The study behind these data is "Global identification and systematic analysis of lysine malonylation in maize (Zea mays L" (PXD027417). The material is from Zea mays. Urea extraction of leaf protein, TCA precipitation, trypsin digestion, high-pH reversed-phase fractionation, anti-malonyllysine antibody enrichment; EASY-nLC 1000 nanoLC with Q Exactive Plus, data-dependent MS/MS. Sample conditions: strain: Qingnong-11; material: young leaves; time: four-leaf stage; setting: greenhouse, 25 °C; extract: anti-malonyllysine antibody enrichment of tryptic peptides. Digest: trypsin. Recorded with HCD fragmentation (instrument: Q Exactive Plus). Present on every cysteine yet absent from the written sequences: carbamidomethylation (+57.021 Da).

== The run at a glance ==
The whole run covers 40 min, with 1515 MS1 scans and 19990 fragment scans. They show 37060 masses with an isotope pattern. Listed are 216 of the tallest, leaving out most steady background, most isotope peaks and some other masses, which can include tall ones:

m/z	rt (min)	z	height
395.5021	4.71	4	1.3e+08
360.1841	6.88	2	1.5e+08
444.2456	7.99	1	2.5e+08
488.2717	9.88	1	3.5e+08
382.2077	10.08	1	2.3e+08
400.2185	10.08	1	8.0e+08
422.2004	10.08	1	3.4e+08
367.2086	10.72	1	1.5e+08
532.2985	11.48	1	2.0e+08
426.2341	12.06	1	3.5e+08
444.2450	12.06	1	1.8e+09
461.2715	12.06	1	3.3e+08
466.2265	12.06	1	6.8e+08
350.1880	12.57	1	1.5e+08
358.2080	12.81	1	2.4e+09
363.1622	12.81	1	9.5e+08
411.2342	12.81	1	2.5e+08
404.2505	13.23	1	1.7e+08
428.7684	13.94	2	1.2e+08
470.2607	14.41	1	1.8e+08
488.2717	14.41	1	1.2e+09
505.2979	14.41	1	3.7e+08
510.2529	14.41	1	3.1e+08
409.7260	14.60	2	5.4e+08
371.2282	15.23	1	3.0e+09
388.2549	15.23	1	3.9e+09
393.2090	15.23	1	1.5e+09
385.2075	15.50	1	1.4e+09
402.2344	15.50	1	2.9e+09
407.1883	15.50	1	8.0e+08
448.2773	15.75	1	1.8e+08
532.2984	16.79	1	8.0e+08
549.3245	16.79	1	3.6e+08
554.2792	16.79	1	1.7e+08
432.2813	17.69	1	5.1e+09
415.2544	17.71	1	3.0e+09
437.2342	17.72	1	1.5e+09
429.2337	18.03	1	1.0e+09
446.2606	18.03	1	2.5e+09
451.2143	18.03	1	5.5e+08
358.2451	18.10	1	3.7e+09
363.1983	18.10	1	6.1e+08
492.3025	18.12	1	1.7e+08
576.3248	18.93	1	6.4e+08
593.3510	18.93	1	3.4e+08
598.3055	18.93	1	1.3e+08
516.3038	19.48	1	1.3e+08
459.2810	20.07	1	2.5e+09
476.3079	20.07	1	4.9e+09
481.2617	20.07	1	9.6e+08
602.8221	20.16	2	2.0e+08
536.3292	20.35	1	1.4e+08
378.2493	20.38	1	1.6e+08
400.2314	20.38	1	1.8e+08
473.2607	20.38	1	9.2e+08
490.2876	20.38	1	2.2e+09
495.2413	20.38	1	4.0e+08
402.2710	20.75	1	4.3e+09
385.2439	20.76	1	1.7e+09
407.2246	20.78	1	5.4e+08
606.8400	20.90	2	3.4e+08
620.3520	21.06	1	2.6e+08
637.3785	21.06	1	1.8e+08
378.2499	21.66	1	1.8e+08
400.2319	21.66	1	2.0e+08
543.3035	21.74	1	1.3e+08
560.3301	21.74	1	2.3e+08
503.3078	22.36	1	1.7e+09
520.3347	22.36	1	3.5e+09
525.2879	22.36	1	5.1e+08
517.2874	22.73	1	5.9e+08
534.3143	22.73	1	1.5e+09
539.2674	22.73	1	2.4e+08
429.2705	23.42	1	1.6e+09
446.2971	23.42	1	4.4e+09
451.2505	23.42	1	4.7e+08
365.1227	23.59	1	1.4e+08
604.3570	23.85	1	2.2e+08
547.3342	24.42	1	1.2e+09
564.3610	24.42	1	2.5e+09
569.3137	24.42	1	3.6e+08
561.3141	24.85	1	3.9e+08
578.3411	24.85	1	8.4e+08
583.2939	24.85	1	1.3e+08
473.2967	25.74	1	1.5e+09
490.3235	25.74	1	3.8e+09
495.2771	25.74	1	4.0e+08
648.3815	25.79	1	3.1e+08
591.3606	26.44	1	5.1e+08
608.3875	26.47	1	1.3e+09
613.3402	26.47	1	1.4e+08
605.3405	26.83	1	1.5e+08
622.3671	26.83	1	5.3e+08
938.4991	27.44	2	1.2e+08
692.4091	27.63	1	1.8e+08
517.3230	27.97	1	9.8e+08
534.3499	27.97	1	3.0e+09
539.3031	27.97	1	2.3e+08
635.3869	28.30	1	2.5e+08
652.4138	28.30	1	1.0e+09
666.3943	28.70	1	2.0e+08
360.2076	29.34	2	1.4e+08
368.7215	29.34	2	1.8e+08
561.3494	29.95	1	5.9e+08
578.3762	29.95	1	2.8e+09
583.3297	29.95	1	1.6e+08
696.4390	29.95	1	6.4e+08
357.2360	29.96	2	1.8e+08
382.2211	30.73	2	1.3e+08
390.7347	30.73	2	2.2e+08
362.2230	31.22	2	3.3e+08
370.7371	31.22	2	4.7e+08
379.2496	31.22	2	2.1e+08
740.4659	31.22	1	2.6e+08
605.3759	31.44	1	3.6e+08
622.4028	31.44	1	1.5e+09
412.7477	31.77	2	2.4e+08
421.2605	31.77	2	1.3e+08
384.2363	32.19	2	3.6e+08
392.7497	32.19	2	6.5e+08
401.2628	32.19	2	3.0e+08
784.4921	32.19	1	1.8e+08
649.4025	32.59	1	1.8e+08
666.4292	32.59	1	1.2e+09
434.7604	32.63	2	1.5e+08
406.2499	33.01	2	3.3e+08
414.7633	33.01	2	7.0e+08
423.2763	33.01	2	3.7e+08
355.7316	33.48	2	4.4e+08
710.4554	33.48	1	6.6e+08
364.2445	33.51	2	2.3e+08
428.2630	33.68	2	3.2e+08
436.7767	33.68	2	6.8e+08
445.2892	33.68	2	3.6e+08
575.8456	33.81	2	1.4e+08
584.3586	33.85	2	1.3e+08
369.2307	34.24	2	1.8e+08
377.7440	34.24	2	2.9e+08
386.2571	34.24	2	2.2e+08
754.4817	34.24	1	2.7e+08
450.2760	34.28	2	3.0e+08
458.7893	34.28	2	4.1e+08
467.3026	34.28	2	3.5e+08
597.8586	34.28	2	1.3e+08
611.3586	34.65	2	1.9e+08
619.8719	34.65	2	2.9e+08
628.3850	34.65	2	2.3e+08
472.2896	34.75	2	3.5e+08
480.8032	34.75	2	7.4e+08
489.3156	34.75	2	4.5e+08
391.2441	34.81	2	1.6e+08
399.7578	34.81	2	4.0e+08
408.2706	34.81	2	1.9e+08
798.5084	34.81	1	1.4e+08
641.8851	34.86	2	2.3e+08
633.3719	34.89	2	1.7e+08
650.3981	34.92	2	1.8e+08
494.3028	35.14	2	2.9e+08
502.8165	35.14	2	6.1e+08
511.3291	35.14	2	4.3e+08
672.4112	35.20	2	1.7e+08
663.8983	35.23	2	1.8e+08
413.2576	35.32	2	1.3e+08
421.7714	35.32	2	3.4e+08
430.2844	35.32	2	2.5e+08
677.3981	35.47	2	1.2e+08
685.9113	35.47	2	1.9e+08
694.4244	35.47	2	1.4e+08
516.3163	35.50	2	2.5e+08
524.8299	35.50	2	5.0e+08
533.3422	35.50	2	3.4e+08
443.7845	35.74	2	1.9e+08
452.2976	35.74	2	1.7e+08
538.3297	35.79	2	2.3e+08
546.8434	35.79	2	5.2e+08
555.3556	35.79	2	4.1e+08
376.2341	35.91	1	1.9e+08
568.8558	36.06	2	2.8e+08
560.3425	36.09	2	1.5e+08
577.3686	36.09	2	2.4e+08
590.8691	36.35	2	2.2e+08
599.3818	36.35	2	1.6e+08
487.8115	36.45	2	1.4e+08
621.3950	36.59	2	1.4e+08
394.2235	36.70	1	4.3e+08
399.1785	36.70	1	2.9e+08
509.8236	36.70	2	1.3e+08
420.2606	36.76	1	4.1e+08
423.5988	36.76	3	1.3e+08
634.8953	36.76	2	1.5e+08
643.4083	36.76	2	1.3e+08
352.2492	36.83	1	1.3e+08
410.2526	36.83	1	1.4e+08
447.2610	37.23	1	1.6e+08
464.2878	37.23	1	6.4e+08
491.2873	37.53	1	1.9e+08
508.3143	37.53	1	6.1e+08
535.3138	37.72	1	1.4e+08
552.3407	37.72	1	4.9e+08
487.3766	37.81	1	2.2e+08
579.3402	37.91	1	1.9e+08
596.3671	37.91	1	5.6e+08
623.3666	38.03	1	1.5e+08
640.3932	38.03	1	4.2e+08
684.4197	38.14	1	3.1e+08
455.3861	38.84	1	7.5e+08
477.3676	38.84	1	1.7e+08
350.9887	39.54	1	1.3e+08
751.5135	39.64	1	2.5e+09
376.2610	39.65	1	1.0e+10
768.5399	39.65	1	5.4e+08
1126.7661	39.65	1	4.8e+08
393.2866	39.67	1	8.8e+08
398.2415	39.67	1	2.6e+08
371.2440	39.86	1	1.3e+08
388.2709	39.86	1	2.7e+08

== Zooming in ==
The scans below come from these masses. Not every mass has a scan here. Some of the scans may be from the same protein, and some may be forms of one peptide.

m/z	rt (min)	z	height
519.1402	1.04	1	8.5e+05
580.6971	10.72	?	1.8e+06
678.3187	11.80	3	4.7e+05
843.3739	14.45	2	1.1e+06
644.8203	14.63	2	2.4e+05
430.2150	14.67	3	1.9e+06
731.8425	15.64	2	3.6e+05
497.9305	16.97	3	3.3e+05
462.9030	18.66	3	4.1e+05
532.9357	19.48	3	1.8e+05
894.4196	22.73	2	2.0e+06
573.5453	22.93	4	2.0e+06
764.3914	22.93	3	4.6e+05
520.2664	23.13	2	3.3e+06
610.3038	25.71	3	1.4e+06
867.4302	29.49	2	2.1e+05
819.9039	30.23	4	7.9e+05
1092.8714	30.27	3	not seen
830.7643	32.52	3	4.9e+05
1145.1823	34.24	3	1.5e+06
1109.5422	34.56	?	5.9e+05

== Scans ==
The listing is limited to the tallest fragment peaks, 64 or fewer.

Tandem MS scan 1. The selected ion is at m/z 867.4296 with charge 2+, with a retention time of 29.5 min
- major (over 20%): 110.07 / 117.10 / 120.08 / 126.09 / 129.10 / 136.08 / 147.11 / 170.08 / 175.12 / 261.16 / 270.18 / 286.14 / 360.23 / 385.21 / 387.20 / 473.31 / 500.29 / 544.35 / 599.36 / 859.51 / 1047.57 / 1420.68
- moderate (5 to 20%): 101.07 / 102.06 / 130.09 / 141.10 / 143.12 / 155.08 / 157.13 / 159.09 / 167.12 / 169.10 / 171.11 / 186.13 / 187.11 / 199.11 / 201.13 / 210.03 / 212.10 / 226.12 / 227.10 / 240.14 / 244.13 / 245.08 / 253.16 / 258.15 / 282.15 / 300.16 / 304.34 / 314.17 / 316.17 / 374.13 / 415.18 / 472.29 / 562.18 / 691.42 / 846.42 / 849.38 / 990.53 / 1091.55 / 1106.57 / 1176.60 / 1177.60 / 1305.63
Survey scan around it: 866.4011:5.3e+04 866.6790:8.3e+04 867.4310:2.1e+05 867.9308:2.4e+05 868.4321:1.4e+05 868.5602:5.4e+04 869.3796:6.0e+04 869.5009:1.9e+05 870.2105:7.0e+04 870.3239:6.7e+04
Candidates:
1. VK(mal)DEEGMPAFALVNK [0.99]
Source protein: Hydroxyproline-rich glycoprotein family protein (ZEAMMB73_Zm00001d022421, A0A1D6IMH7)
Ions assigned: y1 (147.11); y2 (261.16); y3 (360.23); y4 (473.31); y5 (544.35); y6 (691.42); y8 (859.51); y9 (990.53); y10 (1047.57); y11 (1176.60); y12 (1305.63); y13 (1420.68); b2 (314.17); y1-H2O (129.10); y1-NH3 (130.09); y2-NH3 (244.13); internal PAF (316.17); internal PAFA (387.20); internal PAFAL (500.29); internal PAFALV (599.36); imm. E (102.06); imm. F (120.08); y11+i (1177.60)

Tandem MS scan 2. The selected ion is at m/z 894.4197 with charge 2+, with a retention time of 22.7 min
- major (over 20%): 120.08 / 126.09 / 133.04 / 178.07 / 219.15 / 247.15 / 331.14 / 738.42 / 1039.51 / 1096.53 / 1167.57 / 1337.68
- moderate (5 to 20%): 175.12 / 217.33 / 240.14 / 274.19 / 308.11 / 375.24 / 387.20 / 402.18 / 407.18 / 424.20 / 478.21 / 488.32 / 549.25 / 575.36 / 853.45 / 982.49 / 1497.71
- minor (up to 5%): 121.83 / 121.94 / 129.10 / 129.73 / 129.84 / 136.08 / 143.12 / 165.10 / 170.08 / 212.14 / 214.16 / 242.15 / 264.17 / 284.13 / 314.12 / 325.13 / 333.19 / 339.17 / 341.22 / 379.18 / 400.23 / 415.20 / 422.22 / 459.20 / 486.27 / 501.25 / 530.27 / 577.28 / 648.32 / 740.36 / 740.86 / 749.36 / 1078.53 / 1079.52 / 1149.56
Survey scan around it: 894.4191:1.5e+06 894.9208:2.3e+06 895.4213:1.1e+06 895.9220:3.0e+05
Candidates:
1. VFCK(mal)AGGEDYSLTVR [0.99]
Source protein: Hydroxyproline-rich glycoprotein family protein (ZEAMMB73_Zm00001d022421, A0A1D6IMH7)
Ions assigned: y1 (175.12); y2 (274.19); y3 (375.24); y4 (488.32); y5 (575.36); y6 (738.42); y7 (853.45); y8 (982.49); y9 (1039.51); y10 (1096.53); y11 (1167.57); b2 (247.15); b3 (407.18); y10-H2O (1078.53); y11-H2O (1149.56); b8-H2O²⁺ (459.20); a2 (219.15); a3 (379.18); internal FC (308.11); imm. F (120.08); imm. C(cam) (133.04); imm. Y (136.08); y10-H2O+i (1079.52)

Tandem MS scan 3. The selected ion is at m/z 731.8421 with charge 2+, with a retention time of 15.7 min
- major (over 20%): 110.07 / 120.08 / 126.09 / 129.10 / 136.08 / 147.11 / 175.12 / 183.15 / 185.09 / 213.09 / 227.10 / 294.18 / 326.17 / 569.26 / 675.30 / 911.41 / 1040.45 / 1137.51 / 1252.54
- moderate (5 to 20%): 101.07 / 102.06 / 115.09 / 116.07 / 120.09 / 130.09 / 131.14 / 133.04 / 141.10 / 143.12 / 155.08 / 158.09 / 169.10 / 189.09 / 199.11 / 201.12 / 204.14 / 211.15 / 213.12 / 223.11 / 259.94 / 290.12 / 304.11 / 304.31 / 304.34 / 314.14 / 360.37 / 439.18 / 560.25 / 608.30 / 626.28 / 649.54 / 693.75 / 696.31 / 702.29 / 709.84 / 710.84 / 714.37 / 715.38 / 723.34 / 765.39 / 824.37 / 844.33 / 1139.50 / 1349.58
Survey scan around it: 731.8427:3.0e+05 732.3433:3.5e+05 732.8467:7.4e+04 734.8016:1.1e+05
Candidates:
1. IPDPESTDNAEFK [0.99]
Source protein: Adenosylhomocysteinase (B6T440)
Ions assigned: y1 (147.11); y2 (294.18); y5 (608.30); y6 (723.34); y7 (824.37); y8 (911.41); y10 (1137.51); y10²⁺ (569.26); y11 (1252.54); y12 (1349.58); y12²⁺ (675.30); b2 (211.15); b3 (326.17); b10 (1040.45); y1-H2O (129.10); y1-NH3 (130.09); y10-H2O²⁺ (560.25); a2 (183.15); internal PD-CO (185.09); internal ST (189.09); internal PE-CO (199.11); internal PD (213.09); internal PE (227.10); internal STD (304.11); internal PES (314.14); internal PDPE (439.18); imm. E (102.06); imm. F (120.08)

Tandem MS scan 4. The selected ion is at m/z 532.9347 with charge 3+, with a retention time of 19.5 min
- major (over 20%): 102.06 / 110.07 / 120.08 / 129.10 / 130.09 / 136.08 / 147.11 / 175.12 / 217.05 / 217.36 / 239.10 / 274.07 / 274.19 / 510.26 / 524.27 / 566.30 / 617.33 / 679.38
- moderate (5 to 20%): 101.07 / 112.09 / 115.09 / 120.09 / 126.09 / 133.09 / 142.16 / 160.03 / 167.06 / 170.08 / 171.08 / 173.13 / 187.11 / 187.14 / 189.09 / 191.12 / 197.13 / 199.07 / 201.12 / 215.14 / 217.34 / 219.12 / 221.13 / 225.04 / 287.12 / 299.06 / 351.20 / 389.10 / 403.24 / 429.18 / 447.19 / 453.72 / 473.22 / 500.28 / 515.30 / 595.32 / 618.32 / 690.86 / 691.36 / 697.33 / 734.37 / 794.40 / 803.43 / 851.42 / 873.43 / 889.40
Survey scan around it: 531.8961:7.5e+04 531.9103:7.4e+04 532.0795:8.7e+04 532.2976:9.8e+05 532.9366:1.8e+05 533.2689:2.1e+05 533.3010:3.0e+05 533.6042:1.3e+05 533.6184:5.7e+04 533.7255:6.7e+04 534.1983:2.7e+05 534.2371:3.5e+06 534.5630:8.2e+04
Candidates:
1. ESFTILSTEEERR [0.95]
Source protein: NAD(P)H-quinone oxidoreductase subunit U, chloroplastic (ndhU, A0A3L6GCK8)
Ions assigned: y1 (175.12); y7²⁺ (453.72); y8²⁺ (510.26); y10²⁺ (617.33); y11²⁺ (690.86); y12²⁺ (734.37); y7-NH3 (889.40); b2-H2O (199.07); b4-H2O (447.19); a1 (102.06); a2 (189.09); imm. R-NH3 (112.09); imm. F (120.08); y11²⁺+i (691.36)

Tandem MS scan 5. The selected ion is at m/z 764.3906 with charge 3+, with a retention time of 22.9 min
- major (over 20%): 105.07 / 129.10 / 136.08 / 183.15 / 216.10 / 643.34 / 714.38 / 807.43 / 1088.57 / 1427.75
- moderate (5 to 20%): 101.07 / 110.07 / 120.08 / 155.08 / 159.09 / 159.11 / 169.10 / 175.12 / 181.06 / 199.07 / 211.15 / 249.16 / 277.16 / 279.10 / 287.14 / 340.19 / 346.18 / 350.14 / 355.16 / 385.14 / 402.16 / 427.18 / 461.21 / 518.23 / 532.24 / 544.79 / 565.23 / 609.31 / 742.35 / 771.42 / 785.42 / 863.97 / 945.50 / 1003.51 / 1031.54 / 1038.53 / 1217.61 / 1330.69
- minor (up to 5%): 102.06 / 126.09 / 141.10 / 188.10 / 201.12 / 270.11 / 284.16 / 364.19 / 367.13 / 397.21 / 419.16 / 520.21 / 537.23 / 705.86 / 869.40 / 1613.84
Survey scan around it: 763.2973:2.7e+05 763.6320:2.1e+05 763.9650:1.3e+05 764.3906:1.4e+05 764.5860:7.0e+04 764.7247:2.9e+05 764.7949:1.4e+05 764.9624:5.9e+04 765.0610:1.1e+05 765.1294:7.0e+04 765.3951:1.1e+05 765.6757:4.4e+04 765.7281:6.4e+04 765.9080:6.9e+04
Candidates:
1. SQADYISVPIEGPYKPAHYR [0.99]
Source protein: Adenosylhomocysteinase (B6T440)
Ions assigned: y1 (175.12); y5 (643.34); y6 (771.42); y8 (1031.54); y9 (1088.57); y9²⁺ (544.79); y10 (1217.61); y10²⁺ (609.31); y11 (1330.69); y12 (1427.75); y12²⁺ (714.38); y14 (1613.84); y14²⁺ (807.43); y15²⁺ (863.97); y16²⁺ (945.50); y18²⁺ (1038.53); b2 (216.10); b3 (287.14); b4 (402.16); b5 (565.23); y12-NH3²⁺ (705.86); b2-NH3 (199.07); b3-NH3 (270.11); b4-NH3 (385.14); a2 (188.10); a5 (537.23); internal PA-CO (141.10); internal GP (155.08); internal PA (169.10); internal PI-CO (183.15); internal IS (201.12); internal PI (211.15); internal YI-CO (249.16); internal YI (277.16); internal DY (279.10); internal SVP (284.16); internal PIE (340.19); internal YIS-H2O (346.18); internal ADY (350.14); internal YIS (364.19); internal PIEG (397.21); imm. Q (101.07); imm. E (102.06); imm. H (110.07); imm. Y (136.08)

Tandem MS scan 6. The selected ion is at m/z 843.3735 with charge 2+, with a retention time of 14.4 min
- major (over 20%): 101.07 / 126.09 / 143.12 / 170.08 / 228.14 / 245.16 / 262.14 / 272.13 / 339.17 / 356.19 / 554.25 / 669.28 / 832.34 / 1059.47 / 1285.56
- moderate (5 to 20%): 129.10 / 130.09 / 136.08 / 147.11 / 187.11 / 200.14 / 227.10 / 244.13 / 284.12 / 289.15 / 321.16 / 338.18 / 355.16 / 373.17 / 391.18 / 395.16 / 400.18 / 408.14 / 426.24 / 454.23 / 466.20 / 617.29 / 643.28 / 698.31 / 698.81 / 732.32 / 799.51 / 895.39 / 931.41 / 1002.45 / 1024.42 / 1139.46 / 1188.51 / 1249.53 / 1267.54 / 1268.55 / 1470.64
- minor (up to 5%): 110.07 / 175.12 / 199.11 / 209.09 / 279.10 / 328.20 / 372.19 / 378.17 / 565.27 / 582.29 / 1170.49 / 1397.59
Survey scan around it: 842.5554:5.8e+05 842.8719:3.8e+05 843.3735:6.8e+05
Candidates:
1. K(mal)GQPEGAVYDYEDK with an M+1 precursor [0.90]
Source protein: Serine hydroxymethyltransferase (LOC100192461, K7TSD2)
Ions assigned: y1 (147.11); y2 (262.14); y3 (391.18); y4 (554.25); y5 (669.28); y6 (832.34); y7 (931.41); y8 (1002.45); y9 (1059.47); y10 (1188.51); y11 (1285.56); y11²⁺ (643.28); y13 (1470.64); b2 (272.13); b3 (400.18); y1-H2O (129.10); y1-NH3 (130.09); y3-H2O (373.17); y10-H2O (1170.49); y11-NH3 (1268.55); y12-H2O²⁺ (698.31); a1 (187.11); a2 (244.13); a3 (372.19); internal PE-CO (199.11); internal PE-H2O (209.09); internal PE (227.10); internal GAV (228.14); internal YD (279.10); internal PEG (284.12); internal QPE (355.16); internal VYD (378.17); internal DYE (408.14); internal PEGAV (454.23); internal PEGAVY (617.29); imm. Q (101.07); imm. Y (136.08); y12-H2O²⁺+i (698.81)

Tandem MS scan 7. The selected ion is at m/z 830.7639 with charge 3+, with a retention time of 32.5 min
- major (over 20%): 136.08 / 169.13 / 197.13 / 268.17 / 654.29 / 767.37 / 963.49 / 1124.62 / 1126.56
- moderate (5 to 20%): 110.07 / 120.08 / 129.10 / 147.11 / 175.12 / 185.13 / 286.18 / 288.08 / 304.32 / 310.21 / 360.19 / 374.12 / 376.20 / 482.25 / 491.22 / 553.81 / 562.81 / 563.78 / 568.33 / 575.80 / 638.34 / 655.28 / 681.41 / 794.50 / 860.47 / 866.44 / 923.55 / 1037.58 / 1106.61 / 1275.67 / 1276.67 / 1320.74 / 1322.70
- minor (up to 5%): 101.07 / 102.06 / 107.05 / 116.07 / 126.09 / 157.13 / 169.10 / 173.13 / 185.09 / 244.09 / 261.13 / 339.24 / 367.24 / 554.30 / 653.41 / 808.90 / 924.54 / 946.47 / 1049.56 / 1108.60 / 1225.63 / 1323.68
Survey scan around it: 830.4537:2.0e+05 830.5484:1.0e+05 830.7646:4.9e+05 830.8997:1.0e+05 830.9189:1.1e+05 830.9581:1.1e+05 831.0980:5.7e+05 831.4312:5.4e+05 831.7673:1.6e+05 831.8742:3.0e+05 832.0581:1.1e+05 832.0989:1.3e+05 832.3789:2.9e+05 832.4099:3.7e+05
Candidates:
1. K(mal)FLHIIENSPVYPVIYDSNR [0.99]
Source protein: phenylalanine--tRNA ligase (LOC100280512, A0A1D6LIV5)
Ions assigned: y1 (175.12); y3 (376.20); y4 (491.22); y5 (654.29); y6 (767.37); y7 (866.44); y8 (963.49); y8²⁺ (482.25); y9 (1126.56); y9²⁺ (563.78); y10 (1225.63); y8-NH3 (946.47); b9-H2O²⁺ (575.80); internal PV-CO (169.13); internal SP (185.09); internal PV (197.13); internal EN (244.09); internal YP (261.13); internal PVI (310.21); internal PVY (360.19); imm. E (102.06); imm. H (110.07); imm. F (120.08); imm. Y (136.08); y5+i (655.28)

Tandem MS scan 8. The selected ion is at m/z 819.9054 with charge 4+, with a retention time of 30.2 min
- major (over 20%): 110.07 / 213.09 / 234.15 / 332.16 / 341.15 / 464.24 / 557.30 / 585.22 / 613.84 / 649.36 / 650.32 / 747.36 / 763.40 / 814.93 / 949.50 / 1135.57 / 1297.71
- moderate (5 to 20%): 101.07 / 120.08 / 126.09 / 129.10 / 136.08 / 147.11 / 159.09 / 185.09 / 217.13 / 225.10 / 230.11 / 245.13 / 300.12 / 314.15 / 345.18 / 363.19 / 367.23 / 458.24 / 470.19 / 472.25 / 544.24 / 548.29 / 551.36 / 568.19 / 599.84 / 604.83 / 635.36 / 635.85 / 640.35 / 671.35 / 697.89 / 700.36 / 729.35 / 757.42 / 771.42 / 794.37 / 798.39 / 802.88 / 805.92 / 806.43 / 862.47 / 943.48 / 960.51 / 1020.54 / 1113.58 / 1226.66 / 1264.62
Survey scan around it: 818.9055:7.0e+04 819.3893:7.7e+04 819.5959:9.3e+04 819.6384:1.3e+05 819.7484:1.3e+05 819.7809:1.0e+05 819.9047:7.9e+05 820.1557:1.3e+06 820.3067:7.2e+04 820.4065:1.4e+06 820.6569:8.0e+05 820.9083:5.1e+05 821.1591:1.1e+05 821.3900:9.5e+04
Candidates:
1. HSLGQSHPVK(mal)LAPFSPDQEDASVLWTESK [0.99]
Source protein: Hydroxyproline-rich glycoprotein family protein (ZEAMMB73_Zm00001d022421, A0A1D6IMH7)
Ions assigned: y1 (147.11); y2 (234.15); y3 (363.19); y4 (464.24); y5 (650.32); y6 (763.40); y7 (862.47); y8 (949.50); y9 (1020.54); y10 (1135.57); y11 (1264.62); y14²⁺ (802.88); b2 (225.10); b7 (747.36); b9 (943.48); b9²⁺ (472.25); b12²⁺ (671.35); y1-H2O (129.10); y3-H2O (345.18); y14-NH3²⁺ (794.37); b7-H2O (729.35); internal SP (185.09); internal PD (213.09); internal PF-CO (217.13); internal PF (245.13); internal SPD (300.12); internal PFS-H2O (314.15); internal PFS (332.16); internal PDQ (341.15); internal PDQE (470.19); internal PFSPD (544.24); internal HPVK(mal) (548.29); internal PDQED (585.22); imm. Q (101.07); imm. H (110.07); imm. F (120.08); imm. W (159.09)

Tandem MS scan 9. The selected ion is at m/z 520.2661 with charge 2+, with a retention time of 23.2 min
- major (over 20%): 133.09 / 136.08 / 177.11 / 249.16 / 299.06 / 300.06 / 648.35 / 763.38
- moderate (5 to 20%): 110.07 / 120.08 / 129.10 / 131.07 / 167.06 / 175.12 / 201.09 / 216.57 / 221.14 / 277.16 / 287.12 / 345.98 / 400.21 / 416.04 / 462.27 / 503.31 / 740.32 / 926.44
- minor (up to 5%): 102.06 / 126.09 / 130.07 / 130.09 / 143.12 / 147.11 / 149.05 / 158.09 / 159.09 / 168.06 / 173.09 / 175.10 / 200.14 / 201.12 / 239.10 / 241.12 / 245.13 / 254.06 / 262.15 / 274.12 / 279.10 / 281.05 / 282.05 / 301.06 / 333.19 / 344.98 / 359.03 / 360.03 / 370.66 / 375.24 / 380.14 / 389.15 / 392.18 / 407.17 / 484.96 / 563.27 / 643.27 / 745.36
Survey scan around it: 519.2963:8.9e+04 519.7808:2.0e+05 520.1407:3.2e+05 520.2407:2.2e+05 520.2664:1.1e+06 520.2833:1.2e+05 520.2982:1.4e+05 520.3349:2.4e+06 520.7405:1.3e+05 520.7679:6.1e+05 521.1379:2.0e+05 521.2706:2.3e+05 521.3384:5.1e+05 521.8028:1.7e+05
Candidates:
1. LYDWSLSR [0.99]
Source protein: NAD(P)H-quinone oxidoreductase subunit U, chloroplastic (ndhU, A0A3L6GCK8)
Ions assigned: y1 (175.12); y2 (262.15); y3 (375.24); y4 (462.27); y5 (648.35); y6 (763.38); y7 (926.44); b2 (277.16); b3 (392.18); y1-NH3 (158.09); y2-NH3 (245.13); y6-H2O (745.36); a2 (249.16); internal DWS (389.15); imm. Y (136.08); imm. W (159.09)

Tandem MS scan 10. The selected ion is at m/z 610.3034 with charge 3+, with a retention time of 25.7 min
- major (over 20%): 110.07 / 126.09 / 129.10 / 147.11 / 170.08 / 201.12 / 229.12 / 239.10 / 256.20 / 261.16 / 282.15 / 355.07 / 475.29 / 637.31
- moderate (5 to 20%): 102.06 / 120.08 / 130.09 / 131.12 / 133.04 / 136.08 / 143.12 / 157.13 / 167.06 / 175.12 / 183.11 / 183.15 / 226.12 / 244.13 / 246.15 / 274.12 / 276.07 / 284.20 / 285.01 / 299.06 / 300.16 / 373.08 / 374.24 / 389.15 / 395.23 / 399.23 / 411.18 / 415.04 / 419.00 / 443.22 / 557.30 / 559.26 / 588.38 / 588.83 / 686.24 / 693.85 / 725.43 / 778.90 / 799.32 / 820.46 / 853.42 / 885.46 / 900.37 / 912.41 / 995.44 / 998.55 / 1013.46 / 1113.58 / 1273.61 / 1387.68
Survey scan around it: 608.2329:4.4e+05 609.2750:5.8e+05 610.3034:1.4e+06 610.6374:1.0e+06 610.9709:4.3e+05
Candidates:
1. VEK(mal)LCDLCHITLNK [0.99]
Source protein: Serine hydroxymethyltransferase (LOC100192461, K7TSD2)
Ions assigned: y1 (147.11); y2 (261.16); y3 (374.24); y4 (475.29); y5 (588.38); y6 (725.43); y7 (885.46); y8 (998.55); y9 (1113.58); y9²⁺ (557.30); y10 (1273.61); y10²⁺ (637.31); y11²⁺ (693.85); b2 (229.12); b3 (443.22); y1-H2O (129.10); y1-NH3 (130.09); y2-NH3 (244.13); a2 (201.12); internal LCD (389.15); internal LCH (411.18); imm. E (102.06); imm. H (110.07); imm. C(cam) (133.04)

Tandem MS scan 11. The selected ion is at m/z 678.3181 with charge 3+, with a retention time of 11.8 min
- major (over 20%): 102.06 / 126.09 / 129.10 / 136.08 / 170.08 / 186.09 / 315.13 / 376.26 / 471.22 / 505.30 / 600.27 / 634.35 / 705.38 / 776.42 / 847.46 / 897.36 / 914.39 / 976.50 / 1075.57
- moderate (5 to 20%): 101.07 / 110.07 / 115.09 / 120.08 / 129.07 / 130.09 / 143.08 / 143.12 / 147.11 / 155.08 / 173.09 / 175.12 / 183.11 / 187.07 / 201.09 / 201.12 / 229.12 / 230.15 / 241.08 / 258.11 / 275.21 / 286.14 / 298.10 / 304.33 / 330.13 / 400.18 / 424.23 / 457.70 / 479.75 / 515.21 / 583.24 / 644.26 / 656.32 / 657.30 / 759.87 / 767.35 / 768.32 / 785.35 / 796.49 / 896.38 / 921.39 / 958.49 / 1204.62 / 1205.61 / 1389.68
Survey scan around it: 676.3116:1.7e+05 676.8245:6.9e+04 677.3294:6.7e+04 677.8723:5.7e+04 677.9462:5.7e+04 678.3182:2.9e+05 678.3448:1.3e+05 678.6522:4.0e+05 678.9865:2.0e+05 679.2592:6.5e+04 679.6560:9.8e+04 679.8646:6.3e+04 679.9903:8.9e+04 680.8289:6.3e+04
Candidates:
1. K(mal)DNAEGQEVEAAAEETKK [0.99]
Source protein: Small ribosomal subunit protein eS8 (RPS8, Q08069)
Ions assigned: y1 (147.11); y2 (275.21); y3 (376.26); y4 (505.30); y5 (634.35); y6 (705.38); y7 (776.42); y8 (847.46); y8²⁺ (424.23); y9 (976.50); y10 (1075.57); y11 (1204.62); y13 (1389.68); y14²⁺ (759.87); b2 (330.13); b4 (515.21); b4²⁺ (258.11); b5 (644.26); y1-H2O (129.10); y1-NH3 (130.09); y9-H2O (958.49); y9-H2O²⁺ (479.75); internal NAE (315.13); imm. Q (101.07); imm. E (102.06); y11+i (1205.61)

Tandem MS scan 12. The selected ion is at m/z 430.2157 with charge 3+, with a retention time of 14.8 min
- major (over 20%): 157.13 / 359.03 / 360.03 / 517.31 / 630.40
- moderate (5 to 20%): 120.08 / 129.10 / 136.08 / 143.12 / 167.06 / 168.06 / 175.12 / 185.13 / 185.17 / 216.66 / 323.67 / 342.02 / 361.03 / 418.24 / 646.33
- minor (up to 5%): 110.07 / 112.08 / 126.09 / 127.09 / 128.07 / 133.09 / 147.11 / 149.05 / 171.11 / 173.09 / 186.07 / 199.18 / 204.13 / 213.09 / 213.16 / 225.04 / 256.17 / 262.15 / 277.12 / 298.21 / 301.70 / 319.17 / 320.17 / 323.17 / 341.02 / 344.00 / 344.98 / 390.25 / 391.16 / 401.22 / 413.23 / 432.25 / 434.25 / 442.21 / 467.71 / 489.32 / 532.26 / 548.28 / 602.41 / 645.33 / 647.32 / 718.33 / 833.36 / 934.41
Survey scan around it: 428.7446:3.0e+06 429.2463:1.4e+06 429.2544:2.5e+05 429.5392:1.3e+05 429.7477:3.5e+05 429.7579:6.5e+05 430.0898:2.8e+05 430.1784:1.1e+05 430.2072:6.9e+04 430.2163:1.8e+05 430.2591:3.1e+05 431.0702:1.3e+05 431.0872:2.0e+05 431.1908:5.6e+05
Candidates:
1. GLAITDADHYGR [0.90]
Source protein: NAD(P)H-quinone oxidoreductase subunit U, chloroplastic (ndhU, A0A3L6GCK8)
Ions assigned: y1 (175.12); y4 (532.26); y6 (718.33); y7 (833.36); y8 (934.41); y8²⁺ (467.71); b2 (171.11); a2 (143.12); imm. H (110.07); imm. Y (136.08)

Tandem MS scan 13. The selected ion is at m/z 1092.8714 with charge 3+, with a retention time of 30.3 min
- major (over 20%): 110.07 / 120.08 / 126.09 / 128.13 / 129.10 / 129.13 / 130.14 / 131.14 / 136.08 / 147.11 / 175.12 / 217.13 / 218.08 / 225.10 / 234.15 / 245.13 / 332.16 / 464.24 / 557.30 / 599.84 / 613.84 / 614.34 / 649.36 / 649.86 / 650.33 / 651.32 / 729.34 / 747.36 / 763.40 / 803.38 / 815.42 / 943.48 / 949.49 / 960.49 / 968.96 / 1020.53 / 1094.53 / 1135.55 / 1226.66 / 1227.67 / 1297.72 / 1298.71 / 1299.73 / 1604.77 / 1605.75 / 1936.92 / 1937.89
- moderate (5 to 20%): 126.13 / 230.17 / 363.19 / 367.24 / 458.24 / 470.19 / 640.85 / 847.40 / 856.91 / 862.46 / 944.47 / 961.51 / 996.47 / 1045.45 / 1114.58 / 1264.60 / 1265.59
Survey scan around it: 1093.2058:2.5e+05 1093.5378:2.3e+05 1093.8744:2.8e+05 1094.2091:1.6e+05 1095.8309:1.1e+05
Same neutral mass as scan 8, in a different charge state and at about the same time. The peaks in common include scan 8's y4, y5, y6, y7, y8, y9, y10 and y11.
Candidates:
1. HSLGQSHPVK(mal)LAPFSPDQEDASVLWTESK [0.99]
Source protein: Hydroxyproline-rich glycoprotein family protein (ZEAMMB73_Zm00001d022421, A0A1D6IMH7)
Ions assigned: y1 (147.11); y2 (234.15); y3 (363.19); y4 (464.24); y5 (650.33); y6 (763.40); y7 (862.46); y8 (949.49); y9 (1020.53); y10 (1135.55); y11 (1264.60); y14 (1604.77); y22²⁺ (1265.59); b2 (225.10); b7 (747.36); b9 (943.48); y1-H2O (129.10); b7-H2O (729.34); internal PFS (332.16); internal PDQE (470.19); imm. H (110.07); imm. F (120.08); y14+i (1605.75)

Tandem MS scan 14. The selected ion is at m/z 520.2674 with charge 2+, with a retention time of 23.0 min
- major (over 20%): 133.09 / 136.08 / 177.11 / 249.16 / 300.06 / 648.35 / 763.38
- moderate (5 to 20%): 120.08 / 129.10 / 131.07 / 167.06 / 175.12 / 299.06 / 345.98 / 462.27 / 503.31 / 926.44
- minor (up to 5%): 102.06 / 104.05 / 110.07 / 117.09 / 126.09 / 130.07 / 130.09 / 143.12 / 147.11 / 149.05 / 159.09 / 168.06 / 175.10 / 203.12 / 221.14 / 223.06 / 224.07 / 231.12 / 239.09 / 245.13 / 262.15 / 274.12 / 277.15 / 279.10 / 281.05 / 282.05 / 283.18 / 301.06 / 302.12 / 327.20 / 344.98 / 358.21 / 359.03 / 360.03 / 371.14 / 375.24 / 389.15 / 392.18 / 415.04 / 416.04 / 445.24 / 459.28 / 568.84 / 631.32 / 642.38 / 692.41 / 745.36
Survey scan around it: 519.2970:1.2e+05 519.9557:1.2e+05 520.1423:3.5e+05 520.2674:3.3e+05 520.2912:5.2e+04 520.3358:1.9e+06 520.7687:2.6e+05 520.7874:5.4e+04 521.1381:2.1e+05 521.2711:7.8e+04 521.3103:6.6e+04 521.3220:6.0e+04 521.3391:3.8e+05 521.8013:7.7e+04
Same precursor as scan 9 and at about the same time. The peaks in common include scan 9's b3, y1, y2, y3, y4, y5, y6 and y7.
Candidates:
1. LYDWSLSR [0.99]
Source protein: NAD(P)H-quinone oxidoreductase subunit U, chloroplastic (ndhU, A0A3L6GCK8)
Ions assigned: y1 (175.12); y2 (262.15); y3 (375.24); y4 (462.27); y5 (648.35); y6 (763.38); y7 (926.44); b2 (277.15); b3 (392.18); y2-NH3 (245.13); y3-NH3 (358.21); y4-NH3 (445.24); y5-NH3 (631.32); y6-H2O (745.36); a2 (249.16); internal DWS-H2O (371.14); internal DWS (389.15); imm. Y (136.08); imm. W (159.09)

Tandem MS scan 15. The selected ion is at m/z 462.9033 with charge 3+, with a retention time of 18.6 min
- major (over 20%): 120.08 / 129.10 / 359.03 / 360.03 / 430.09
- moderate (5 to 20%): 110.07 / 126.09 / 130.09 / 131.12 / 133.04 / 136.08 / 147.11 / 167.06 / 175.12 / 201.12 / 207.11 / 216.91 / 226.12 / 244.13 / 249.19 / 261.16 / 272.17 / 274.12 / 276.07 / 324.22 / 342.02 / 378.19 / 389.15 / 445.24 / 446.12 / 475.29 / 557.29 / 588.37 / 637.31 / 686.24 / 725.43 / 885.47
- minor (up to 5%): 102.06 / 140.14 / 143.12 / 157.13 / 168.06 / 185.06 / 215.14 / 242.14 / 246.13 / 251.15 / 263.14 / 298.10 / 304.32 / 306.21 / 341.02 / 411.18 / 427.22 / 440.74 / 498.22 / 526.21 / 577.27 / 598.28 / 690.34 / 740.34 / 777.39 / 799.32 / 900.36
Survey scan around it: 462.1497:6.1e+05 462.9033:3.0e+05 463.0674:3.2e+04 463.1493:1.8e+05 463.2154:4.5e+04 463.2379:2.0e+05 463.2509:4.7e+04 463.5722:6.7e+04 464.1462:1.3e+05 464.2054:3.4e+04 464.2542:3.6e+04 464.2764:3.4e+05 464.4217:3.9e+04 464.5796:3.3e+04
Relative to scan 10, this peptide measures about 442.20 Da lighter. Shared peaks include scan 10's y1, y2, y4, y5, y6, y7, y9²⁺ and y10²⁺.
Candidates:
1. LCDLCHITLNK [0.99]
Source protein: Serine hydroxymethyltransferase (LOC100192461, K7TSD2)
Ions assigned: y1 (147.11); y2 (261.16); y4 (475.29); y5 (588.37); y6 (725.43); y7 (885.47); y9²⁺ (557.29); y10²⁺ (637.31); b2 (274.12); b3 (389.15); b6 (799.32); y1-H2O (129.10); y1-NH3 (130.09); y2-NH3 (244.13); a2 (246.13); internal LCH (411.18); internal DLCH (526.21); imm. H (110.07); imm. C(cam) (133.04)

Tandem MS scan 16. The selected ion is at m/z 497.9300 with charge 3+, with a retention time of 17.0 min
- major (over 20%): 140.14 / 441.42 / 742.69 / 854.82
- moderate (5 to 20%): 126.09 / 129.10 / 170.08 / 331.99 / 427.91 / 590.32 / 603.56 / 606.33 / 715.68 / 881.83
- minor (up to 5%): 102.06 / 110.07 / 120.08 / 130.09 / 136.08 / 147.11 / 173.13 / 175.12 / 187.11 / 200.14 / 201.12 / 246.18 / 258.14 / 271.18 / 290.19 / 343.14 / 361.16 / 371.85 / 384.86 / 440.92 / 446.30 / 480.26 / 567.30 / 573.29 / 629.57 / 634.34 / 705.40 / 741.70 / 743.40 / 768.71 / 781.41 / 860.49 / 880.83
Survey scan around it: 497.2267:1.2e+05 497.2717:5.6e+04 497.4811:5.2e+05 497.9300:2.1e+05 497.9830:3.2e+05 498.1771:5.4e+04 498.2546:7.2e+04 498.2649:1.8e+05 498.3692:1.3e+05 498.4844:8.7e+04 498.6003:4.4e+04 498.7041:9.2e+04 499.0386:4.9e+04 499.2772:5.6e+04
Candidates:
1. KETVDK(mal)VCSIVK [0.85]
Source protein: Acyl carrier protein (ACL1.1_0, A0A3L6GA07)
Ions assigned: y1 (147.11); y2 (246.18); y4 (446.30); y5 (606.33); y6 (705.40); y9²⁺ (567.30); b2 (258.14); b5 (573.29); y1-H2O (129.10); y1-NH3 (130.09); imm. E (102.06)

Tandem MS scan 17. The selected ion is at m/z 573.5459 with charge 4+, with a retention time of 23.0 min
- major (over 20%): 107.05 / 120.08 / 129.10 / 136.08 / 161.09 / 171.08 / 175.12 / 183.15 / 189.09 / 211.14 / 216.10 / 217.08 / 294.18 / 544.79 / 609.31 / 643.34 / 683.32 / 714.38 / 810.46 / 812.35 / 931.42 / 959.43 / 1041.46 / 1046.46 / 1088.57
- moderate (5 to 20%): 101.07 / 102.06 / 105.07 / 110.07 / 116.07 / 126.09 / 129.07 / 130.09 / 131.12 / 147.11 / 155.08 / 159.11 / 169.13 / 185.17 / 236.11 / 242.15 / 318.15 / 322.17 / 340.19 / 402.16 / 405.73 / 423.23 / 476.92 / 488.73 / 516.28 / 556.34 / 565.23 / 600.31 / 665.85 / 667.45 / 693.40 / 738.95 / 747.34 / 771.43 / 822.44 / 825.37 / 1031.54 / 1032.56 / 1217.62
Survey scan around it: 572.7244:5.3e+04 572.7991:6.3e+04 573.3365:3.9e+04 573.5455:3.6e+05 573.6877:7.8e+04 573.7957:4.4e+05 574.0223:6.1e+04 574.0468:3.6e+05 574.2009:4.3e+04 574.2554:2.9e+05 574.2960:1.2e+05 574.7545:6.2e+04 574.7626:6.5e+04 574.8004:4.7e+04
The same neutral mass as scan 5, at another charge and at about the same time. Recurring here: that scan's y5, y6, y8, y9, y9²⁺, y10, y10²⁺ and y12²⁺.
Candidates:
1. SQADYISVPIEGPYKPAHYR [0.99]
Source protein: Adenosylhomocysteinase (B6T440)
Ions assigned: y1 (175.12); y5 (643.34); y5²⁺ (322.17); y6 (771.43); y8 (1031.54); y8²⁺ (516.28); y9 (1088.57); y9²⁺ (544.79); y10 (1217.62); y10²⁺ (609.31); y11²⁺ (665.85); y12²⁺ (714.38); b2 (216.10); b4 (402.16); b5 (565.23); y10-H2O²⁺ (600.31); b7-H2O (747.34); internal GPY (318.15); internal PIE (340.19); imm. Q (101.07); imm. E (102.06); imm. H (110.07); imm. Y (136.08); y8+i (1032.56)

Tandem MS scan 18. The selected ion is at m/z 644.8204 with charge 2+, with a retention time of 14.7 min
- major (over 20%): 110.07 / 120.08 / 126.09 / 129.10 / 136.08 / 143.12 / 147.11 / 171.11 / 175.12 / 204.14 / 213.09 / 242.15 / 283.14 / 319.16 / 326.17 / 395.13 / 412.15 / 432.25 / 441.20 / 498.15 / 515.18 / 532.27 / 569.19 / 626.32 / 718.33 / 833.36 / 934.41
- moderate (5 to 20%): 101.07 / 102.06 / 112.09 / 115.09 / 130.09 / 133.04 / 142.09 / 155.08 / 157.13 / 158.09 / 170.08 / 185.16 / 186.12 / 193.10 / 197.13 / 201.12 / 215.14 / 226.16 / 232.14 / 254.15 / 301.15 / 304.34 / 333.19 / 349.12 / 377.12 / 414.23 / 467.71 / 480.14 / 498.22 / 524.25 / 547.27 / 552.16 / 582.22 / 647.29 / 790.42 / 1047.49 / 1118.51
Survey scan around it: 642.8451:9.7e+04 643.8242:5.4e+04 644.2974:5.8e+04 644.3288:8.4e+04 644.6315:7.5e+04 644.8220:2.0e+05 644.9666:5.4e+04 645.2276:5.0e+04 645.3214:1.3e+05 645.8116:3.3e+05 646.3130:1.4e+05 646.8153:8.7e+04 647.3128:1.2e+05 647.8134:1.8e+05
The same neutral mass as scan 12, at another charge and at about the same time. The peaks in common include scan 12's b2, y1, y4, y6, y7, y8 and y8²⁺.
Candidates:
1. GLAITDADHYGR [0.99]
Source protein: NAD(P)H-quinone oxidoreductase subunit U, chloroplastic (ndhU, A0A3L6GCK8)
Ions assigned: y1 (175.12); y2 (232.14); y4 (532.27); y5 (647.29); y6 (718.33); y7 (833.36); y8 (934.41); y8²⁺ (467.71); y9 (1047.49); y9²⁺ (524.25); b2 (171.11); b3 (242.15); y1-NH3 (158.09); a2 (143.12); imm. H (110.07); imm. R-NH3 (112.09); imm. Y (136.08)

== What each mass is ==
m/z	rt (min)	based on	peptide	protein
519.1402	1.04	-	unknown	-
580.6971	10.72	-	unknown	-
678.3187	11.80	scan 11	K(mal)DNAEGQEVEAAAEETKK	RPS8
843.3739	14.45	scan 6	K(mal)GQPEGAVYDYEDK with an M+1 precursor	Serine hydroxymethyltransferase (K7TSD2)
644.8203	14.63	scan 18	GLAITDADHYGR	ndhU
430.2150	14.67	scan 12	GLAITDADHYGR	ndhU
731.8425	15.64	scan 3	IPDPESTDNAEFK	Adenosylhomocysteinase (B6T440)
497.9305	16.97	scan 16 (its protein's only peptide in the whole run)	KETVDK(mal)VCSIVK	Acyl carrier protein (A0A3L6GA07) (rests on one peptide)
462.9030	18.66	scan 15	LCDLCHITLNK	Serine hydroxymethyltransferase (K7TSD2)
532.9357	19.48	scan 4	ESFTILSTEEERR	ndhU
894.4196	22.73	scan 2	VFCK(mal)AGGEDYSLTVR	Hydroxyproline-rich glycoprotein family protein (A0A1D6IMH7)
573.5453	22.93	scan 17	SQADYISVPIEGPYKPAHYR	Adenosylhomocysteinase (B6T440)
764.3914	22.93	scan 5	SQADYISVPIEGPYKPAHYR	Adenosylhomocysteinase (B6T440)
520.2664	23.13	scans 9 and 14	LYDWSLSR	ndhU
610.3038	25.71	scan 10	VEK(mal)LCDLCHITLNK	Serine hydroxymethyltransferase (K7TSD2)
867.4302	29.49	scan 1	VK(mal)DEEGMPAFALVNK	Hydroxyproline-rich glycoprotein family protein (A0A1D6IMH7)
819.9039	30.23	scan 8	HSLGQSHPVK(mal)LAPFSPDQEDASVLWTESK	Hydroxyproline-rich glycoprotein family protein (A0A1D6IMH7)
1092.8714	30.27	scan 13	HSLGQSHPVK(mal)LAPFSPDQEDASVLWTESK	Hydroxyproline-rich glycoprotein family protein (A0A1D6IMH7)
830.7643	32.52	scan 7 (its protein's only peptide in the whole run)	K(mal)FLHIIENSPVYPVIYDSNR	phenylalanine--tRNA ligase (A0A1D6LIV5) (rests on one peptide)
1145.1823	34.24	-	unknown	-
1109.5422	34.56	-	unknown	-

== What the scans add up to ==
- Scans 1, 2, 8 and 13: 3 peptides of Hydroxyproline-rich glycoprotein family protein (ZEAMMB73_Zm00001d022421, A0A1D6IMH7). These scans cover residues 66-80, 88-116 and 190-204 of its 394 residues.
- Scans 3, 5 and 17: 2 peptides of Adenosylhomocysteinase (B6T440). These scans cover residues 163-175 and 465-484 of its 485 residues.
- Scans 4, 9, 12, 14 and 18: 3 peptides of NAD(P)H-quinone oxidoreductase subunit U, chloroplastic (ndhU, A0A3L6GCK8). These scans cover residues 109-120 and 162-182 of its 237 residues.
- Scans 6, 10 and 15: 3 peptides of Serine hydroxymethyltransferase (LOC100192461, K7TSD2). These scans cover residues 320-333 and 415-428 of its 526 residues.